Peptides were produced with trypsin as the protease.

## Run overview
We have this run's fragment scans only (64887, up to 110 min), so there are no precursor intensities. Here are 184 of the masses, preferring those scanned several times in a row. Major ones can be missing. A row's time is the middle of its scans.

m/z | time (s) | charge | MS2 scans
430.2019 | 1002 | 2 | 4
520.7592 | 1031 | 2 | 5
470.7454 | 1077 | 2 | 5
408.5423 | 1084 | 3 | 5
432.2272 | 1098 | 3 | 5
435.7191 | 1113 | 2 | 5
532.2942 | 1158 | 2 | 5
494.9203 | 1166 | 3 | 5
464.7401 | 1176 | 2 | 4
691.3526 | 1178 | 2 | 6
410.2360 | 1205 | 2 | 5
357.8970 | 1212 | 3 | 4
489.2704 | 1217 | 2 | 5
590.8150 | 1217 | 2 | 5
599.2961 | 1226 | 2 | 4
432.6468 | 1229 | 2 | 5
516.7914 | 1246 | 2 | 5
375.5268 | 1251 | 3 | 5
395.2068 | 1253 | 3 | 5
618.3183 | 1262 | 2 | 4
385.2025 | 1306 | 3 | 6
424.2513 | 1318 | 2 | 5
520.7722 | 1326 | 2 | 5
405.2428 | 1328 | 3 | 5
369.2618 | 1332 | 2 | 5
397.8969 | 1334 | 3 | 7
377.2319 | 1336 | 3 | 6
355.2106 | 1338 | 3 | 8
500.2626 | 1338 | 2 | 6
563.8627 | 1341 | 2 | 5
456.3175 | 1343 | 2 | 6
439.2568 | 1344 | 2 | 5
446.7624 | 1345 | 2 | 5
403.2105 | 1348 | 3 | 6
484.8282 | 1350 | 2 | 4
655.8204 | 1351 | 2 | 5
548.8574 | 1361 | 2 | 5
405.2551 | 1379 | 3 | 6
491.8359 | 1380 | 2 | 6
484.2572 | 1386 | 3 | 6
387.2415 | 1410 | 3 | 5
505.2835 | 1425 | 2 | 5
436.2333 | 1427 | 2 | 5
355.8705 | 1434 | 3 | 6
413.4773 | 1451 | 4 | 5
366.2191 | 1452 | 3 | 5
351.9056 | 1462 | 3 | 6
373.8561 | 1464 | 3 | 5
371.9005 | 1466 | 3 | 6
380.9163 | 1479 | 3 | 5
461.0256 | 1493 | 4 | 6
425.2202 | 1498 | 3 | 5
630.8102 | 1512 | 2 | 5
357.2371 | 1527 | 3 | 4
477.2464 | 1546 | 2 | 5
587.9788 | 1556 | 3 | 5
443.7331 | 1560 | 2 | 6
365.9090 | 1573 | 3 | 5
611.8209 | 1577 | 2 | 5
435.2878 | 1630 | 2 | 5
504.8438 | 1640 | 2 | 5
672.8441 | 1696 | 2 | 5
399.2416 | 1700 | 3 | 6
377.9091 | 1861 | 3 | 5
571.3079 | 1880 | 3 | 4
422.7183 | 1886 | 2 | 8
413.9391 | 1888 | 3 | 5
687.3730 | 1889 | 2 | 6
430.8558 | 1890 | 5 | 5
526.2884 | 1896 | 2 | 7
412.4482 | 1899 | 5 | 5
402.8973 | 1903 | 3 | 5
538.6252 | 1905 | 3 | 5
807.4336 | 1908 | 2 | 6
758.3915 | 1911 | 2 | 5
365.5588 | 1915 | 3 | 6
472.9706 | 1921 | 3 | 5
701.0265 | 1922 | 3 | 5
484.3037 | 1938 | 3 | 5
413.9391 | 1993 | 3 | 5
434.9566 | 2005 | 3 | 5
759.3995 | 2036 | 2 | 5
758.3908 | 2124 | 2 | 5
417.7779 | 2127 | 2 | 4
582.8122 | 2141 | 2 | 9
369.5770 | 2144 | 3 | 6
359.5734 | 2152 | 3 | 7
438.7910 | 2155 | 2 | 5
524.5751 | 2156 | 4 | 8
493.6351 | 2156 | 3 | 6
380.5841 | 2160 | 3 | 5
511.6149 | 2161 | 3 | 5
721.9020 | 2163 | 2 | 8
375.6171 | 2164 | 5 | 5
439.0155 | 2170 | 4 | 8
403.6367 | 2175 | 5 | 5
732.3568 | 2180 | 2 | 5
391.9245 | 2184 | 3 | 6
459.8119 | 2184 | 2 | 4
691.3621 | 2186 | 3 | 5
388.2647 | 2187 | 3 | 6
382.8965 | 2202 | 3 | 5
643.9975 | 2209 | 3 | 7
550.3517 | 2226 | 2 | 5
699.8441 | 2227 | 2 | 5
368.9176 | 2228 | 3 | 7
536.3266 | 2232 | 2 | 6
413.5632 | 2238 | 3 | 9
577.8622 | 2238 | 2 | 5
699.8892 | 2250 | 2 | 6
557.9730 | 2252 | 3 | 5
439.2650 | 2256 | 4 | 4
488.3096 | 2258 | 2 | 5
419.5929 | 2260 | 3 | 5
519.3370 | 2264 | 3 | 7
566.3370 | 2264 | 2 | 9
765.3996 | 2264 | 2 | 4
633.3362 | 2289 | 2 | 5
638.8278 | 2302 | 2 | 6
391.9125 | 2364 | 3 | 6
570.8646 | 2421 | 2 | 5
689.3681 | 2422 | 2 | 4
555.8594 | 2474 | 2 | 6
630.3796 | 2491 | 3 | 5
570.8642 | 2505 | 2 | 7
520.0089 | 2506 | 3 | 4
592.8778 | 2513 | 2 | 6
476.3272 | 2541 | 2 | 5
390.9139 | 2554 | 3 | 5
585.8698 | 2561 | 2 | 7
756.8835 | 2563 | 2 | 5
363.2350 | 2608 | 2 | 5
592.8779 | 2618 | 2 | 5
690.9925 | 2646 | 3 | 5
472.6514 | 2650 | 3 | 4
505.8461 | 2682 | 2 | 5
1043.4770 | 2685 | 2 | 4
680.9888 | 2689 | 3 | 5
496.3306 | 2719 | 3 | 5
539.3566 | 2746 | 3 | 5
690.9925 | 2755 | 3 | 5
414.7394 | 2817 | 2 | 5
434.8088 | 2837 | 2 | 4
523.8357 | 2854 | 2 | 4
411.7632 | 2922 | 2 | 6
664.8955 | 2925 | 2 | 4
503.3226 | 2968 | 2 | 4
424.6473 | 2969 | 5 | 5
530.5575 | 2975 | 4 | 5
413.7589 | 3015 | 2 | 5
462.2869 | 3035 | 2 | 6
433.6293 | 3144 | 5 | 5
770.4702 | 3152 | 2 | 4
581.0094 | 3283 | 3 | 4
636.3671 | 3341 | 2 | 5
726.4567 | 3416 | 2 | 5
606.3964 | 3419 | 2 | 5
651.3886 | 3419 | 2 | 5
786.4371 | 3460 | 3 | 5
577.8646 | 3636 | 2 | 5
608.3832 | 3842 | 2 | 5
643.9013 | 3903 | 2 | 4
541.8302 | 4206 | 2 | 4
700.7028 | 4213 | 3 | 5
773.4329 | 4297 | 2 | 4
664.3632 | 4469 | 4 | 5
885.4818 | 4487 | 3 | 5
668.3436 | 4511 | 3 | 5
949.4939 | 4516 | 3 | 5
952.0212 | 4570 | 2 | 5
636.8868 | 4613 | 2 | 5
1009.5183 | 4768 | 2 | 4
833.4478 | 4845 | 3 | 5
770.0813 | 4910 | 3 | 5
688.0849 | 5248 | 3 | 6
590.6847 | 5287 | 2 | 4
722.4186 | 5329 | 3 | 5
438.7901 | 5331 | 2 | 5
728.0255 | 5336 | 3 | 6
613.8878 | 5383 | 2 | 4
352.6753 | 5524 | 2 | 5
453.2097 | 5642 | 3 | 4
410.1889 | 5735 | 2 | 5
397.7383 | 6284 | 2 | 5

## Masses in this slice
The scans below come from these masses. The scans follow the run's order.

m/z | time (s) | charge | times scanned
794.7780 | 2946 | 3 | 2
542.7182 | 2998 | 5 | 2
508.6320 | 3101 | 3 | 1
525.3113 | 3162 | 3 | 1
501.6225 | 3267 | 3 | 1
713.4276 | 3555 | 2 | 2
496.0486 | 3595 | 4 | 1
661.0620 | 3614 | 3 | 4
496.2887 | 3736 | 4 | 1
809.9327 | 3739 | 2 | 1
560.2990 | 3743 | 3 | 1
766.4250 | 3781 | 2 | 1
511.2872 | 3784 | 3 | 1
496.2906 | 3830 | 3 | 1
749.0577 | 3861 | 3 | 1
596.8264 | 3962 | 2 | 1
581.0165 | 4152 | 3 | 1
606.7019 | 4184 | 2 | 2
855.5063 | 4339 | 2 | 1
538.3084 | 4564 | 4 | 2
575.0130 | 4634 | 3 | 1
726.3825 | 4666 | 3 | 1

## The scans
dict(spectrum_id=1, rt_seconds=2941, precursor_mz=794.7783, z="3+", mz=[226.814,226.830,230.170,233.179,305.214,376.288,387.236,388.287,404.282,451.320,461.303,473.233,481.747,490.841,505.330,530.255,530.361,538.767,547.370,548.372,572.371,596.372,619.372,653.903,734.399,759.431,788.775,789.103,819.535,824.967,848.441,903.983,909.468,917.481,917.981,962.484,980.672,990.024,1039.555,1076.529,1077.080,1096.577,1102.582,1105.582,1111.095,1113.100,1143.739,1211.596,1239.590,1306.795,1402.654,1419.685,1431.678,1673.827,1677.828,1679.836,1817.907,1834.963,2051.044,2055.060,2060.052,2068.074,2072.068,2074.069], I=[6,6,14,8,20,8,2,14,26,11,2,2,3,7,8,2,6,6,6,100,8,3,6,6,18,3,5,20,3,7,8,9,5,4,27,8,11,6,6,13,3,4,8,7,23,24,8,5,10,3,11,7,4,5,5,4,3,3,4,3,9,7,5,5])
Best hit: [+304.2071]-VTNDNNNYYK[+304.2071]PK[+304.2071] [almost certain]
Peak identities:
- y2, 548.372
- b10(2+), 917.981
- b1, 404.282
- tag ion, 305.214
- parent-17(3+), 789.103
- b4, 734.399
- b7, 1076.529
- b9, 1402.654
- y3, 980.672
- y1, 451.320
- b8, 1239.590
- b2, 505.330
- y4, 1143.739
- a1, 376.288
- y4(2+), 572.371
- b5, 848.441
- b6, 962.484
- y3(2+), 490.841
- y8(2+), 824.967
- b3, 619.372
- y5(2+), 653.903
- y11(2+), 990.024
- y2-18, 530.361
- b10-17(2+), 909.468
- parent-18(3+), 788.775
- a8, 1211.596
- int. YK[+304.2071], 596.372
- b10, 1834.963
- y7-17(2+), 759.431
- y5, 1306.795

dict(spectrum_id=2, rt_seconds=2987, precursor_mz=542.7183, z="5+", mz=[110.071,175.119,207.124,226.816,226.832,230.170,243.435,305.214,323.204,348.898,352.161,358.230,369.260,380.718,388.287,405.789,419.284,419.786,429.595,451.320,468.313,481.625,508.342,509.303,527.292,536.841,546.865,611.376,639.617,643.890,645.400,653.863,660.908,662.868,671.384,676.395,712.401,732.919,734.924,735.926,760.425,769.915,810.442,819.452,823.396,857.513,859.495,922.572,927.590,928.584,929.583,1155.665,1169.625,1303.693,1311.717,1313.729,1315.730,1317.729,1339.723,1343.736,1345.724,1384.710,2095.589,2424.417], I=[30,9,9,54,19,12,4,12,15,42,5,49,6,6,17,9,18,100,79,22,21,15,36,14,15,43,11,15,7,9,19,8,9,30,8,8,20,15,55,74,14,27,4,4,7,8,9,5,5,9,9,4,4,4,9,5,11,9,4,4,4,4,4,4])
Best hit: [+304.2071]-TK[+304.2071]PHVN[+0.9840]VGTIGHVDHGK[+304.2071] [almost certain]
Peak identities:
- b2(2+), 419.786
- b6(3+), 429.595
- b4(3+), 358.230
- b4(2+), 536.841
- y2, 508.342
- y10(2+), 662.868
- imm(H), 110.071
- y12(2+), 769.915
- y1, 451.320
- b3(2+), 468.313
- y11(2+), 712.401
- y3, 645.400
- b8(3+), 481.625
- y7(2+), 527.292
- y3(2+), 323.204
- y4, 760.425
- tag ion, 305.214
- b6(2+), 643.890
- y5, 859.495
- b11(2+), 857.513
- y10-18(2+), 653.863
- y4(2+), 380.718
- int. HVN[+0.9840], 352.161
- y13(2+), 819.452
- y13-18(2+), 810.442

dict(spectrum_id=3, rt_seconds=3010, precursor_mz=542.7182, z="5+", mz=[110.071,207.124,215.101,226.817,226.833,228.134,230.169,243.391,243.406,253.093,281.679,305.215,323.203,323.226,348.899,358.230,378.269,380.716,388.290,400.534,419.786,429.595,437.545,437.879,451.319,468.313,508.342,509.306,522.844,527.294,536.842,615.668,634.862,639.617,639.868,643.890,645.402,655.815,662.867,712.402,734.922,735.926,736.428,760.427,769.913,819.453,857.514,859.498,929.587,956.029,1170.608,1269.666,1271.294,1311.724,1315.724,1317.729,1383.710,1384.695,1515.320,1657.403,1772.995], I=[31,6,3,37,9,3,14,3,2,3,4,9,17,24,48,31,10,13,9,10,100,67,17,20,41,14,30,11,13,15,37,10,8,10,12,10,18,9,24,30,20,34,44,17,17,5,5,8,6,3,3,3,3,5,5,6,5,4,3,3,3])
The same precursor as scan 2 and at about the same time. Recurring here: scan 2's y4, y4(2+), y5, y7(2+), y10(2+), y11(2+), y12(2+) and y13(2+).
Best hit: [+304.2071]-TK[+304.2071]PHVN[+0.9840]VGTIGHVDHGK[+304.2071] [almost certain]
Peak identities:
- b2(2+), 419.786
- b6(3+), 429.595
- y1, 451.319
- b4(2+), 536.842
- b4(3+), 358.230
- imm(H), 110.071
- y2, 508.342
- y11(2+), 712.402
- y10(2+), 662.867
- y3, 645.402
- y12(2+), 769.913
- y3(2+), 323.203
- y4, 760.427
- y7(2+), 527.294
- b3(2+), 468.313
- y4(2+), 380.716
- a1, 378.269
- b6(2+), 643.890
- tag ion, 305.215
- y5, 859.498
- b11(2+), 857.514
- y13(2+), 819.453
- int. VN[+0.9840], 215.101
- int. DH, 253.093

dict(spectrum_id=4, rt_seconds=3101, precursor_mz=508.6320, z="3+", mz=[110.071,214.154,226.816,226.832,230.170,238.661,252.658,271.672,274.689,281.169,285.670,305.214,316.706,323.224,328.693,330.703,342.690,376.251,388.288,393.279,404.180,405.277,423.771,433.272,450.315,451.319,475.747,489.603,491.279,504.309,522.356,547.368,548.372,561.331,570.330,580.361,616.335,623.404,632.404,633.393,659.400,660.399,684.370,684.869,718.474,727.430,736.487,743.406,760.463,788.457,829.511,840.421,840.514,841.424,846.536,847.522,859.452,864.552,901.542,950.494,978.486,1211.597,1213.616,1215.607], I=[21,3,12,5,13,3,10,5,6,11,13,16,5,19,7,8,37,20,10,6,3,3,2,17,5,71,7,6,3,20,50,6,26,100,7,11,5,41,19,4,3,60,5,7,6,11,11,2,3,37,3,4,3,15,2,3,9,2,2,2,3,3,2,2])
Best hit: [+304.2071]-QHNLFEK[+304.2071] [almost certain]
Peak identities:
- y1, 451.319
- b3(2+), 342.690
- imm(H), 110.071
- b1, 433.272
- tag ion, 305.214
- b2(2+), 285.670
- y2, 580.361
- y3, 727.430
- b2, 570.330
- b3, 684.370
- a1, 405.277
- y4, 840.514
Probably mixed in: [+304.2071]-AQGVQLTAK[+304.2071] (3+, m/z 508.65): b2 504.309, y2 522.356, b3 561.331, y3 623.404, b4 660.399, y4 736.487, b5 788.457, b6 901.542

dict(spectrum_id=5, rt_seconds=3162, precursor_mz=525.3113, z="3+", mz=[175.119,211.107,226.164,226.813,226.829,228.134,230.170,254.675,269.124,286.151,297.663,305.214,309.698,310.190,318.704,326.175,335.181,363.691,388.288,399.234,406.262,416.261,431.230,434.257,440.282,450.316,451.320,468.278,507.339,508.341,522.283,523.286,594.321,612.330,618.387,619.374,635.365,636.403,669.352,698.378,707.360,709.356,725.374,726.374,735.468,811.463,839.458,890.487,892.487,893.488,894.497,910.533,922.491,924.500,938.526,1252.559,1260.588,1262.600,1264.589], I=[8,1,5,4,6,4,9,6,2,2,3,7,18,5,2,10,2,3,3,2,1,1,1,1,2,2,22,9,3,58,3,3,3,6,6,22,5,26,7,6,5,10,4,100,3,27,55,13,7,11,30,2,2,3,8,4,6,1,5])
Best hit: [+304.2071]-YGSGGLVQGK[+304.2071] [almost certain]
Peak identities:
- b5, 726.374
- y2, 508.341
- b6, 839.458
- a6, 811.463
- y3, 636.403
- y1, 451.320
- y3-17, 619.374
- b1, 468.278
- b7, 938.526
- tag ion, 305.214
- b4, 669.352
- y2(2+), 254.675
- y3-18, 618.387
- a5, 698.378
- b3, 612.330
- y3-17(2+), 310.190
- y1(2+), 226.164
- int. VQ, 228.134
- y4, 735.468
- b3-18, 594.321
- a7, 910.533
- a1, 440.282
- y3(2+), 318.704

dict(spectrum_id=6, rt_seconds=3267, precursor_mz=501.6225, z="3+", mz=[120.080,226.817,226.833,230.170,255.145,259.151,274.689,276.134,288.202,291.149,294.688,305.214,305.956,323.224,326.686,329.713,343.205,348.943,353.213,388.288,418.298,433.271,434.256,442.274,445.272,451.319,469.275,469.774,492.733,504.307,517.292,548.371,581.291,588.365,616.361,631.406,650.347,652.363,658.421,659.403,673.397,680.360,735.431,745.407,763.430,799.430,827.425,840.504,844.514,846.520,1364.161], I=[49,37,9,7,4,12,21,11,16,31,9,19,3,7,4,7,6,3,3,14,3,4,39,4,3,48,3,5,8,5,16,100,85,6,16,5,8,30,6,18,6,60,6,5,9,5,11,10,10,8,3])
Best hit: [+304.2071]-EM[+15.9949]VFQPK[+304.2071] [almost certain]
Peak identities:
- y2, 548.371
- b2, 581.291
- b3, 680.360
- imm(F), 120.080
- y1, 451.319
- b1, 434.256
- a3, 652.363
- y2(2+), 274.689
- tag ion, 305.214
- y3-17, 659.403
- b2-64, 517.292
- b3-64, 616.361
- b4, 827.425
- int. FQ, 276.134
- b4-64, 763.430
- y3-18, 658.421
- a4, 799.430

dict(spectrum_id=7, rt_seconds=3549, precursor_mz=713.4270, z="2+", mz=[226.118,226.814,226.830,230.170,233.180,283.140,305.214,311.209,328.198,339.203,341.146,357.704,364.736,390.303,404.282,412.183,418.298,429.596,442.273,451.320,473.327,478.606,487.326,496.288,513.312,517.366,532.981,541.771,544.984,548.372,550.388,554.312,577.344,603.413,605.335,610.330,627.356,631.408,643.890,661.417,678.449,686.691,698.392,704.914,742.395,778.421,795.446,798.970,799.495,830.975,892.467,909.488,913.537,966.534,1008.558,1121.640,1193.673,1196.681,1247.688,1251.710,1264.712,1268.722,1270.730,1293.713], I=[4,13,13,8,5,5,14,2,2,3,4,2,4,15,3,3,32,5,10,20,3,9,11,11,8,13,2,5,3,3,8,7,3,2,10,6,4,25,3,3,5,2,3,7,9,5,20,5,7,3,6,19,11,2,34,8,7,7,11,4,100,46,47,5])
Best hit: [+304.2071]-IVNPANPAGLR [almost certain]
Peak identities:
- y10, 1008.558
- b1, 418.298
- b3, 631.408
- y8, 795.446
- y9, 909.488
- a1, 390.303
- tag ion, 305.214
- b2, 517.366
- y5-17, 496.288
- b6, 913.537
- y5, 513.312
- b5, 799.495
- parent-17(2+), 704.914
- y6-17, 610.330
- y9-17, 892.467
- y8-17, 778.421
- int. NPA, 283.140
- int. PAG, 226.118
- y6, 627.356
- y7, 698.392
- int. PAGL, 339.203
- y3-17, 328.198
- a3, 603.413

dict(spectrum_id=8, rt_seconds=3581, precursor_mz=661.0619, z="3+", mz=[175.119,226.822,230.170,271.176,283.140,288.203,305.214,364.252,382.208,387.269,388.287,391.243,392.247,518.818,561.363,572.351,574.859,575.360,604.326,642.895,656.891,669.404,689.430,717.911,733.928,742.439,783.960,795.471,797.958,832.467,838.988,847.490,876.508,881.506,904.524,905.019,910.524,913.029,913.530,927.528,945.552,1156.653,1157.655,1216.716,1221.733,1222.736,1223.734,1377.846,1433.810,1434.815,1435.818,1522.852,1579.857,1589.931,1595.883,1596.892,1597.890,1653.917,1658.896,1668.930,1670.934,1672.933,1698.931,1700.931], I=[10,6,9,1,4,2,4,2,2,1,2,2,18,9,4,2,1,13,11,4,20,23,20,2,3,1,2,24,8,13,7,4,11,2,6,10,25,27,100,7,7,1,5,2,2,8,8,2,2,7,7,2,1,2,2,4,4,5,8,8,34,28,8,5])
Best hit: [+304.2071]-SPDK[+304.2071]IYPGQVLR [almost certain]
Peak identities:
- y11(2+), 795.471
- y6, 669.404
- b6(2+), 656.891
- y9(2+), 689.430
- b1, 392.247
- y7, 832.467
- b5(2+), 575.360
- b3, 604.326
- y1, 175.119
- b4(2+), 518.818
- b9(2+), 797.958
- y8, 945.552
- tag ion, 305.214
- int. PGQ, 283.140
- b10(2+), 847.490
- b8(2+), 733.928
- y11, 1589.931
- a1, 364.252
- y5, 572.351
- int. PGQV, 382.208
- y2, 288.203
- y9, 1377.846
- y2-17, 271.176
- y3, 387.269

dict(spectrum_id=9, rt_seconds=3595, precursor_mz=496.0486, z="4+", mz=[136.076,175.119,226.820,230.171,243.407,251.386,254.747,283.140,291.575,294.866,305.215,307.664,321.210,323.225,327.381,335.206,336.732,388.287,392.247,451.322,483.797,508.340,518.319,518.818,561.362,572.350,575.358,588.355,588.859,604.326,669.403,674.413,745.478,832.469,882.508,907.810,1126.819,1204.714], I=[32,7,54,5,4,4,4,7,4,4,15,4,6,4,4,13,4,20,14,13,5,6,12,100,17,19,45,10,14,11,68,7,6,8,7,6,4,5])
The same neutral mass as scan 8, at another charge and at about the same time. Recurring here: scan 8's b1, b3, b4(2+), b5(2+), y1, y5, y6 and y7.
Best hit: [+304.2071]-SPDK[+304.2071]IYPGQVLR [almost certain]
Peak identities:
- b4(2+), 518.818
- y6, 669.403
- b5(2+), 575.358
- imm(Y), 136.076
- y5, 572.350
- tag ion, 305.215
- b1, 392.247
- y6(2+), 335.206
- b3, 604.326
- y7, 832.469
- int. PGQ, 283.140
- y1, 175.119

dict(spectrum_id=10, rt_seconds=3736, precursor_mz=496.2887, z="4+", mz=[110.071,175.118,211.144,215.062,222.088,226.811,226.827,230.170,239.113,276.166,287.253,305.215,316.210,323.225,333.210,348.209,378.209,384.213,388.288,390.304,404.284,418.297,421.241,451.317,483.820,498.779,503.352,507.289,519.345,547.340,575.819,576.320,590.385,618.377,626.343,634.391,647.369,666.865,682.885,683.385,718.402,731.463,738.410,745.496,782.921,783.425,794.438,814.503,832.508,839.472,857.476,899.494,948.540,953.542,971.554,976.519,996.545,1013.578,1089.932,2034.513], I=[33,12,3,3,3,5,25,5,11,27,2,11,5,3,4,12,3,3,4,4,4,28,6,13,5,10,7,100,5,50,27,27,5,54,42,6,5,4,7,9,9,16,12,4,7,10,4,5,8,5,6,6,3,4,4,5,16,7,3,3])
Best hit: [+304.2071]-LEAITHPLIREETR [almost certain]
Peak identities:
- y8(2+), 507.289
- b3, 618.377
- b2, 547.340
- y10(2+), 626.343
- imm(H), 110.071
- b1, 418.297
- y9(2+) M+1, 576.320
- y9(2+), 575.819
- y2, 276.166
- b4, 731.463
- y8-17, 996.545
- y1, 175.118
- int. PLIREE, 738.410
- int. TH, 239.113
- tag ion, 305.215
- y8-17(2+), 498.779
- y13(2+) M+1, 783.425
- y11(2+) M+1, 683.385
- y12(2+), 718.402
- b5, 832.508
- y13(2+), 782.921
- y11(2+), 682.885
- y8, 1013.578
- y7-17, 899.494
- b5-18, 814.503
- a2, 519.345
- a3, 590.385
- a1, 390.304
- int. PL, 211.144
- y9(3+), 384.213

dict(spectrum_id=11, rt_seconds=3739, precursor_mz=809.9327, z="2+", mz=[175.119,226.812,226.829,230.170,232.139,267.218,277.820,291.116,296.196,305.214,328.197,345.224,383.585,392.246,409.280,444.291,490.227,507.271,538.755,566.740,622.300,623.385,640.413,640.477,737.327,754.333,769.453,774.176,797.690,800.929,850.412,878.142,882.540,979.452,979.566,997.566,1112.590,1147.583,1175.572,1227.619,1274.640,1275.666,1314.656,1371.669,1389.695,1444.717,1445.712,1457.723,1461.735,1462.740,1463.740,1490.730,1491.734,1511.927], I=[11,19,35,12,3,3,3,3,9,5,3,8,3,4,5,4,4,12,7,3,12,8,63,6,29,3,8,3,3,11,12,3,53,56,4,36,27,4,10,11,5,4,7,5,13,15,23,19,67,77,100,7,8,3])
Best hit: [+304.2071]-SDDDLEPVVIGR [almost certain]
Peak identities:
- y6, 640.413
- b6, 979.452
- y8, 882.540
- y9, 997.566
- b4, 737.327
- y10, 1112.590
- b2, 507.271
- b3, 622.300
- b5, 850.412
- parent-18(2+), 800.929
- y1, 175.119
- y11, 1227.619
- b8, 1175.572
- int. PVV, 296.196
- y6-17, 623.385
- y7, 769.453
- y3, 345.224
- b9, 1274.640
- int. PVVI, 409.280
- tag ion, 305.214
- y4, 444.291
- b1, 392.246
- a8, 1147.583
- y2, 232.139
- y3-17, 328.197

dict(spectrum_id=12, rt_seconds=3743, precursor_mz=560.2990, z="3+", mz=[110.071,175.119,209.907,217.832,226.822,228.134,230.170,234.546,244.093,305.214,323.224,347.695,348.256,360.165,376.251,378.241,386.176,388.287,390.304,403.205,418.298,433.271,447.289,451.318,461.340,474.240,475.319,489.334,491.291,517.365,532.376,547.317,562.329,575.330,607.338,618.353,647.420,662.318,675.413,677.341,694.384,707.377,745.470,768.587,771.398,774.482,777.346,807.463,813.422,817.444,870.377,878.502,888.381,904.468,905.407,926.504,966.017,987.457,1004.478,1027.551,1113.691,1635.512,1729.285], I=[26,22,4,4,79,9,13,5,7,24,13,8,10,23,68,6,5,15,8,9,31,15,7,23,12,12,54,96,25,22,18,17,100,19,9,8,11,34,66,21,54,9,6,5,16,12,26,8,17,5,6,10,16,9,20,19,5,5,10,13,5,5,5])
Best hit: [+304.2071]-WAIVQDTSANNR [almost certain]
Peak identities:
- b2, 562.329
- b3, 675.413
- y6, 662.318
- y7, 777.346
- b1, 491.291
- tag ion, 305.214
- y1, 175.119
- y8, 905.407
- y8-17, 888.381
- b4, 774.482
- y4, 474.240
- a3, 647.420
- y9, 1004.478
- y3, 403.205
- y3-17, 386.176

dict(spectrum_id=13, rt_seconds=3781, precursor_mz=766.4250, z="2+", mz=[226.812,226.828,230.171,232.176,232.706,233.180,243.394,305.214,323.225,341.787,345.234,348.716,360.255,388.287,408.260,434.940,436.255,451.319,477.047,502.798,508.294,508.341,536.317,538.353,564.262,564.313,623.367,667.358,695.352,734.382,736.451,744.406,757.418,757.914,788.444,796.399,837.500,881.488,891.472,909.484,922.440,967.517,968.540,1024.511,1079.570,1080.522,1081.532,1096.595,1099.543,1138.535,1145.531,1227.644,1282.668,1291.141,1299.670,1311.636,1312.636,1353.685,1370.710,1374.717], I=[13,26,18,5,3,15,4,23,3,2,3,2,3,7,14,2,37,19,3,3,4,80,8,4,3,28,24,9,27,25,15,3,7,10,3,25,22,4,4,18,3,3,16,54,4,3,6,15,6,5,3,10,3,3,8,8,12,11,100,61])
Best hit: [+304.2071]-MQMTLDGK[+304.2071] [almost certain]
Peak identities:
- y2, 508.341
- b6, 1024.511
- b1, 436.255
- b2, 564.313
- b3, 695.352
- b4, 796.399
- y3, 623.367
- tag ion, 305.214
- y5, 837.500
- y1, 451.319
- b5, 909.484
- y6, 968.540
- y7, 1096.595
- y4, 736.451
- a1, 408.260
- parent-17(2+), 757.914
- a3, 667.358
- a2, 536.317
- parent-18(2+), 757.418
- b7, 1081.532
- a5, 881.488
- y7-17, 1079.570
- b5-18, 891.472

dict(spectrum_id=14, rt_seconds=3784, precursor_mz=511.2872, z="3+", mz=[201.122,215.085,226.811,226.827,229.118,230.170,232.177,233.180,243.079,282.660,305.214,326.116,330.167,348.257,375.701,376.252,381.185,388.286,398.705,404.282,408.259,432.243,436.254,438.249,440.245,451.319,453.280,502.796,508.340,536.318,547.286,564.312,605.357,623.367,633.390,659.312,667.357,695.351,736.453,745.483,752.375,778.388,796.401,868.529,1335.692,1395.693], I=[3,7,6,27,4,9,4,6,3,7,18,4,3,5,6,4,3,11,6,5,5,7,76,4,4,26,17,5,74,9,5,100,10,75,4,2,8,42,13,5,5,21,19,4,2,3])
Same neutral mass as scan 13, in a different charge state and at about the same time. Recurring here: that scan's b1, b2, b3, b4, y1, y2, y3 and y4.
Best hit: [+304.2071]-MQMTLDGK[+304.2071] [almost certain]
Peak identities:
- b2, 564.312
- b1, 436.254
- y3, 623.367
- y2, 508.340
- b3, 695.351
- y1, 451.319
- b4-18, 778.388
- b4, 796.401
- tag ion, 305.214
- y4, 736.453
- y3-18, 605.357
- a2, 536.318
- a3, 667.357
- b2-17, 547.286
- a1, 408.259
- int. LD, 229.118
- int. TLD, 330.167
- int. LD-28, 201.122

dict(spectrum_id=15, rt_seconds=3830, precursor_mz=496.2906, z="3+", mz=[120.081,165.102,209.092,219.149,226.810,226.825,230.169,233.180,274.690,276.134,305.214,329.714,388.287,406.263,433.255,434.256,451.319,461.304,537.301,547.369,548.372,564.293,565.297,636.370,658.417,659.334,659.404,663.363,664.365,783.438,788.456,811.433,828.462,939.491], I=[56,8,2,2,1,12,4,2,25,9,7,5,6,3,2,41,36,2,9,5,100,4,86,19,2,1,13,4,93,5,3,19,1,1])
Relative to scan 6, this peptide measures about 16.00 Da lighter. Recurring here: that scan's b1, y1, y2 and y2(2+). Moved by the same mass: scan 6's b2 to 565.297, b3 to 664.365, b4 to 811.433.
Best hit: [+304.2071]-EMVFQPK[+304.2071] [almost certain]
Peak identities:
- y2, 548.372
- b3, 664.365
- b2, 565.297
- imm(F), 120.081
- b1, 434.256
- y1, 451.319
- y2(2+), 274.690
- a3, 636.370
- b4, 811.433
- y3-17, 659.404
- int. FQ, 276.134
- a2, 537.301
- tag ion, 305.214
- a4, 783.438
- a1, 406.263
- y3-18, 658.417
- b5, 939.491

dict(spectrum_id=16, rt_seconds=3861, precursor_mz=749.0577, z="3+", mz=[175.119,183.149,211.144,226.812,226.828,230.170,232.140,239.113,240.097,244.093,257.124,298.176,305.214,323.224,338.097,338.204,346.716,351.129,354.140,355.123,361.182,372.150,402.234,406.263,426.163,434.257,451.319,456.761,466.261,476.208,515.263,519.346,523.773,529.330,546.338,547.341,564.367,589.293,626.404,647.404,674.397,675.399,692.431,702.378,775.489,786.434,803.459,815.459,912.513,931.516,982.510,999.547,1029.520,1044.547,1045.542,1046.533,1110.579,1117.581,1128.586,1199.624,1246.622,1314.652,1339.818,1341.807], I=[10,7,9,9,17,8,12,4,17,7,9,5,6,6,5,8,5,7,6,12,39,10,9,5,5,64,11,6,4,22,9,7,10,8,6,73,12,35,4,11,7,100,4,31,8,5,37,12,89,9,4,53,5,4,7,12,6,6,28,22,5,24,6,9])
Best hit: [+304.2071]-ELQQQDAESPLIIDEGR [almost certain]
Peak identities:
- b3, 675.399
- y8, 912.513
- b2, 547.341
- b1, 434.257
- y9, 999.547
- y3, 361.182
- b4, 803.459
- y5, 589.293
- y6, 702.378
- y10, 1128.586
- y12, 1314.652
- y4, 476.208
- y11, 1199.624
- y7, 815.459
- b6, 1046.533
- y2, 232.140
- a3, 647.404
- int. QQD, 372.150
- y1, 175.119
- int. QQ, 257.124
- int. PL, 211.144
- b5, 931.516
- b2-18, 529.330
- int. PL-28, 183.149
- a2, 519.346
- int. QD, 244.093
- y8(2+), 456.761
- y10-18, 1110.579
- tag ion, 305.214
- b7, 1117.581
- int. SPL, 298.176
- b8, 1246.622
- a1, 406.263
- b4-17, 786.434
- b6-17, 1029.520
- y9-17, 982.510

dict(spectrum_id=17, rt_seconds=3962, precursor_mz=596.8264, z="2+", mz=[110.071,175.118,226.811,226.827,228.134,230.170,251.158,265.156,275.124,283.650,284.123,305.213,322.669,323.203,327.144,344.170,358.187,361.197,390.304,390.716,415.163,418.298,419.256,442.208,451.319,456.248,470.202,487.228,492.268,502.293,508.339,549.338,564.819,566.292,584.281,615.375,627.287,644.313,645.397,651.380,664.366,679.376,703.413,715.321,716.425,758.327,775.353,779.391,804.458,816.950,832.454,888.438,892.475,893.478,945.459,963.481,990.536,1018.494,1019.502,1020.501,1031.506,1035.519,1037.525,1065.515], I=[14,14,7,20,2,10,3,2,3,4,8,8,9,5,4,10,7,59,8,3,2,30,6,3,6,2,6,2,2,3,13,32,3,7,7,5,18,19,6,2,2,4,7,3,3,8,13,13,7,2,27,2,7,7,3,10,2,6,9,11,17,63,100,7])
Best hit: [+304.2071]-IMPGEWR [highly likely]
Peak identities:
- y2, 361.197
- b2, 549.338
- b1, 418.298
- b5, 832.454
- y5, 644.313
- y5-17, 627.287
- y1, 175.118
- y6, 775.353
- y2-17, 344.170
- a1, 390.304
- tag ion, 305.213
- int. PGE, 284.123
- y6-17, 758.327
- a5, 804.458
- b4, 703.413
- int. PGEW, 470.202
- int. MPGE, 415.163
Probably mixed in: [+304.2071]-IMDDLIHHGK[+304.2071] (3+, m/z 596.34): y1 451.319, y2 508.339, y3 645.397, b3 664.366, b4 779.391, b5 892.475

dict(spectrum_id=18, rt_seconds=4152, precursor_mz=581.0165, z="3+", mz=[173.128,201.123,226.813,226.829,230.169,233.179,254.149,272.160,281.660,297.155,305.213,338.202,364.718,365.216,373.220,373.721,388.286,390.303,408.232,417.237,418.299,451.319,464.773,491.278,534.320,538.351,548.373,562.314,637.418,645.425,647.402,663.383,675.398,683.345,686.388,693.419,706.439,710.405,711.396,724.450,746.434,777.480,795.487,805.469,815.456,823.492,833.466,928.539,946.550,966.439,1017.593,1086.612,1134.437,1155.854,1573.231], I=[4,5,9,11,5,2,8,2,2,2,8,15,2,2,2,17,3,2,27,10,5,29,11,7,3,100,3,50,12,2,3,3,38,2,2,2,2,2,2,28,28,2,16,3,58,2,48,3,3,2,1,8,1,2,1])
Best hit: [+304.2071]-GEALASIASVSK[+304.2071] [almost certain]
Peak identities:
- y2, 538.351
- b6-18, 815.456
- b3, 562.314
- b6, 833.466
- b4, 675.398
- y1, 451.319
- y4, 724.450
- b5, 746.434
- y5, 795.487
- y3, 637.418
- b9-18, 1086.612
- int. LAS-18, 254.149
- tag ion, 305.213
- b2, 491.278
- int. SI, 201.123
- int. SI-28, 173.128
- a4, 647.402
- b7, 946.550
- a3, 534.320
- a6, 805.469
- b7-18, 928.539
- y4-18, 706.439
- y5-18, 777.480
- int. LAS, 272.160
- b8, 1017.593

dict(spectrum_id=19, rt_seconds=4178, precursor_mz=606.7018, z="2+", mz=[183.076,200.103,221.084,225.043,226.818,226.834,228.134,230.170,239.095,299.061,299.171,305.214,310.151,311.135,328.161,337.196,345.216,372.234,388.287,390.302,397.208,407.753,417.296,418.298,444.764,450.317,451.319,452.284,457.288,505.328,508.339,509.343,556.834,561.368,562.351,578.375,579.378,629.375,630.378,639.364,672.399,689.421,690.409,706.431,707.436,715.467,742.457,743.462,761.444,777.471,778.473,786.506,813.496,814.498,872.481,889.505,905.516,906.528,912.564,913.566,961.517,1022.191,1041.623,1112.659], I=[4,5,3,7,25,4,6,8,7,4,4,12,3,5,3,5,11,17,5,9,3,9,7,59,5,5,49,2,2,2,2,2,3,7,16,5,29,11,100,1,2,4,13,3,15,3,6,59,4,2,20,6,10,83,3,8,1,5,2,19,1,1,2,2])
Best hit: none found
A peptide near this m/z would explain some peaks: [+304.2071]-LPDLAVQAQQK[+304.2071] (3+, m/z 607.04): y1 451.319, y2 579.378, b3 630.378, y3 707.436, b4 743.462, y4 778.473, b5 814.498, y5 906.528, b6 913.566, b7 1041.623, b8 1112.659

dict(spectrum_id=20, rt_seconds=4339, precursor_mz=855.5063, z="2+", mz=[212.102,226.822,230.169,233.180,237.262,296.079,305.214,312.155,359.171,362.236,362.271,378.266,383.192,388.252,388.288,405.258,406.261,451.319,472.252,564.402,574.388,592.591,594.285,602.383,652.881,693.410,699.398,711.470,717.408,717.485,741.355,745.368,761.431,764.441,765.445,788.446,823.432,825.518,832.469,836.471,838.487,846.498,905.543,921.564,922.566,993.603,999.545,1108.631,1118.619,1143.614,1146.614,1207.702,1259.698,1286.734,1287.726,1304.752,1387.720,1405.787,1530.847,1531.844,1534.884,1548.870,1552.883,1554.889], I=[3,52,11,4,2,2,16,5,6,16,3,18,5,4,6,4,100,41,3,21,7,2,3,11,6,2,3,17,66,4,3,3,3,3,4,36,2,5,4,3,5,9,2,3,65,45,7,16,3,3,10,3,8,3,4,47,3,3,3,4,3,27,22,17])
Best hit: [+304.2071]-TPVDAPNFLK[+304.2071] [almost certain]
Peak identities:
- b1, 406.261
- b4, 717.408
- y5, 922.566
- y9, 1304.752
- y6, 993.603
- y1, 451.319
- b5, 788.446
- y2, 564.402
- a1, 378.266
- y3, 711.470
- tag ion, 305.214
- y7, 1108.631
- b3, 602.383
- b8, 1146.614
- parent-18(2+), 846.498
- b9, 1259.698
- b7, 999.545
- a3, 574.388
- int. PNF, 359.171
- y9(2+), 652.881
- y4, 825.518
- int. PVDA, 383.192
- int. PVD, 312.155
- y9-17, 1287.726
- a8, 1118.619
- y9-18, 1286.734
- b4-18, 699.398
- int. PNFL, 472.252
- y8, 1207.702
- int. PVDAPN, 594.285
- int. PN, 212.102
- y5-17, 905.543

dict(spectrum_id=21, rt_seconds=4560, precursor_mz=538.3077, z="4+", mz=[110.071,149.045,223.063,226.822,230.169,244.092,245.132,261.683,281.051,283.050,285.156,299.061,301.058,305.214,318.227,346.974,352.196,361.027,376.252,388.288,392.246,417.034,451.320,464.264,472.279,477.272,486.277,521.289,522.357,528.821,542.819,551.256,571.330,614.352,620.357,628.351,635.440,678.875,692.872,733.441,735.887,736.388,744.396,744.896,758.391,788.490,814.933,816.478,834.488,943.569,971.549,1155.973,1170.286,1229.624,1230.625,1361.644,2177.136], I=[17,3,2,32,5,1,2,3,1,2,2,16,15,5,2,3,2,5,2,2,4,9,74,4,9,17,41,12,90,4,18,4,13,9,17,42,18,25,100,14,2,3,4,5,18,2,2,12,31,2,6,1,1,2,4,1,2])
Best hit: [+304.2071]-SEVLTHIGNEMLAK[+304.2071] [almost certain]
Peak identities:
- b10(2+), 692.872
- y2, 522.357
- y1, 451.320
- b9(2+), 628.351
- b6(2+), 486.277
- b5, 834.488
- b7(2+), 542.819
- y3, 635.440
- b11(2+), 758.391
- imm(H), 110.071
- b6-18(2+), 477.272
- b3, 620.357
- b4, 733.441
- b8(2+), 571.330
- b5-18, 816.478
- b2, 521.289
- b6, 971.549
- tag ion, 305.214
- b1, 392.246
- y2(2+), 261.683
- b12(2+), 814.933
- y3(2+), 318.227
- int. IGN, 285.156
- int. LTH, 352.196
- int. ML, 245.132
- int. NE, 244.092

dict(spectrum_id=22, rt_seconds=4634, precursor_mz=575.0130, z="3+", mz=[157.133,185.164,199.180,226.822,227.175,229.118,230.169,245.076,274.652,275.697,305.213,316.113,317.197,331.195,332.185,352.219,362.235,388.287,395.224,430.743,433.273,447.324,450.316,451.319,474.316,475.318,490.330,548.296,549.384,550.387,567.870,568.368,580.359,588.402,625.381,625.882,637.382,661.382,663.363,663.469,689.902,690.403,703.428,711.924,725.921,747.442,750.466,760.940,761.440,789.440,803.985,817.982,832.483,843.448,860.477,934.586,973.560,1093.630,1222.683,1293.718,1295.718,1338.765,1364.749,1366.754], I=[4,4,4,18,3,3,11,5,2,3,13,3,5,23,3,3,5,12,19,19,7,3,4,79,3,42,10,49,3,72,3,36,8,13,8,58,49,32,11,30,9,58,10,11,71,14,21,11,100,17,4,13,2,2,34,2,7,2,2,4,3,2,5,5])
Best hit: [+304.2071]-QDLQALLGK[+304.2071]E [almost certain]
Peak identities:
- y3, 637.382
- b2, 548.296
- b5, 860.477
- b3, 661.382
- y4, 750.466
- b4, 789.440
- tag ion, 305.213
- y2, 580.359
- b6, 973.560
- b1, 433.273
- y6, 934.586
- a5, 832.483
- b5-17, 843.448

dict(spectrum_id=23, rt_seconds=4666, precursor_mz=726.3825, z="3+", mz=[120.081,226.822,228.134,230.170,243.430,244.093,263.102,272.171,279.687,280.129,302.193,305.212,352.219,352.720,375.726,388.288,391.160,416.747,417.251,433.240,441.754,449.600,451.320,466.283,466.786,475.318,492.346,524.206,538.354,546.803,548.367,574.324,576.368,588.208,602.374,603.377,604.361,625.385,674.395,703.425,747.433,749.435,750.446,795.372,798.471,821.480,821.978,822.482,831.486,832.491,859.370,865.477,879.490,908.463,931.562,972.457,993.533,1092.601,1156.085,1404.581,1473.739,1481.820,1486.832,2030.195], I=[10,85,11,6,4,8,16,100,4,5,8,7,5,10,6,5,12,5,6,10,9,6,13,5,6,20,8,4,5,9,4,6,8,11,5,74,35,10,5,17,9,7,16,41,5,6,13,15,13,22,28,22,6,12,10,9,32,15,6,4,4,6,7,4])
Best hit: [+304.2071]-GLQFDQVILPGM[+15.9949]GNDPR [almost certain]
Peak identities:
- y2, 272.171
- b3, 603.377
- y8-64, 795.372
- b6, 993.533
- y8, 859.370
- b5, 865.477
- b2, 475.318
- b4, 750.446
- b7, 1092.601
- int. QFD, 391.160
- y16(2+), 908.463
- int. PGM[+15.9949]GND, 588.208
- imm(F), 120.081
- y9, 972.457
- tag ion, 305.212

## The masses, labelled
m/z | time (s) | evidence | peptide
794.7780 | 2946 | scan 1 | [+304.2071]-VTNDNNNYYK[+304.2071]PK[+304.2071]
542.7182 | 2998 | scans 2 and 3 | [+304.2071]-TK[+304.2071]PHVN[+0.9840]VGTIGHVDHGK[+304.2071]
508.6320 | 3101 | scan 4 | [+304.2071]-QHNLFEK[+304.2071]
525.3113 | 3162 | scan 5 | [+304.2071]-YGSGGLVQGK[+304.2071]
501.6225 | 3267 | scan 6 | [+304.2071]-EM[+15.9949]VFQPK[+304.2071]
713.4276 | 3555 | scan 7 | [+304.2071]-IVNPANPAGLR
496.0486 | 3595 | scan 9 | [+304.2071]-SPDK[+304.2071]IYPGQVLR
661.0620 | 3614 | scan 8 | [+304.2071]-SPDK[+304.2071]IYPGQVLR
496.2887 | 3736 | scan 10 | [+304.2071]-LEAITHPLIREETR
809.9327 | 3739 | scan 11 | [+304.2071]-SDDDLEPVVIGR
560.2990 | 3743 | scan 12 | [+304.2071]-WAIVQDTSANNR
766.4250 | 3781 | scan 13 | [+304.2071]-MQMTLDGK[+304.2071]
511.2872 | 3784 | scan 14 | [+304.2071]-MQMTLDGK[+304.2071]
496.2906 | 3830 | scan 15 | [+304.2071]-EMVFQPK[+304.2071]
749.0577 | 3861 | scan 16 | [+304.2071]-ELQQQDAESPLIIDEGR
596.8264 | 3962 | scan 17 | [+304.2071]-IMPGEWR
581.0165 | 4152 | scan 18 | [+304.2071]-GEALASIASVSK[+304.2071]
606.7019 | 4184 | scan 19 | unassigned
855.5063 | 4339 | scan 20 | [+304.2071]-TPVDAPNFLK[+304.2071]
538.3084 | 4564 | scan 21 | [+304.2071]-SEVLTHIGNEMLAK[+304.2071]
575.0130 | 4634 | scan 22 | [+304.2071]-QDLQALLGK[+304.2071]E
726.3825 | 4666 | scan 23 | [+304.2071]-GLQFDQVILPGM[+15.9949]GNDPR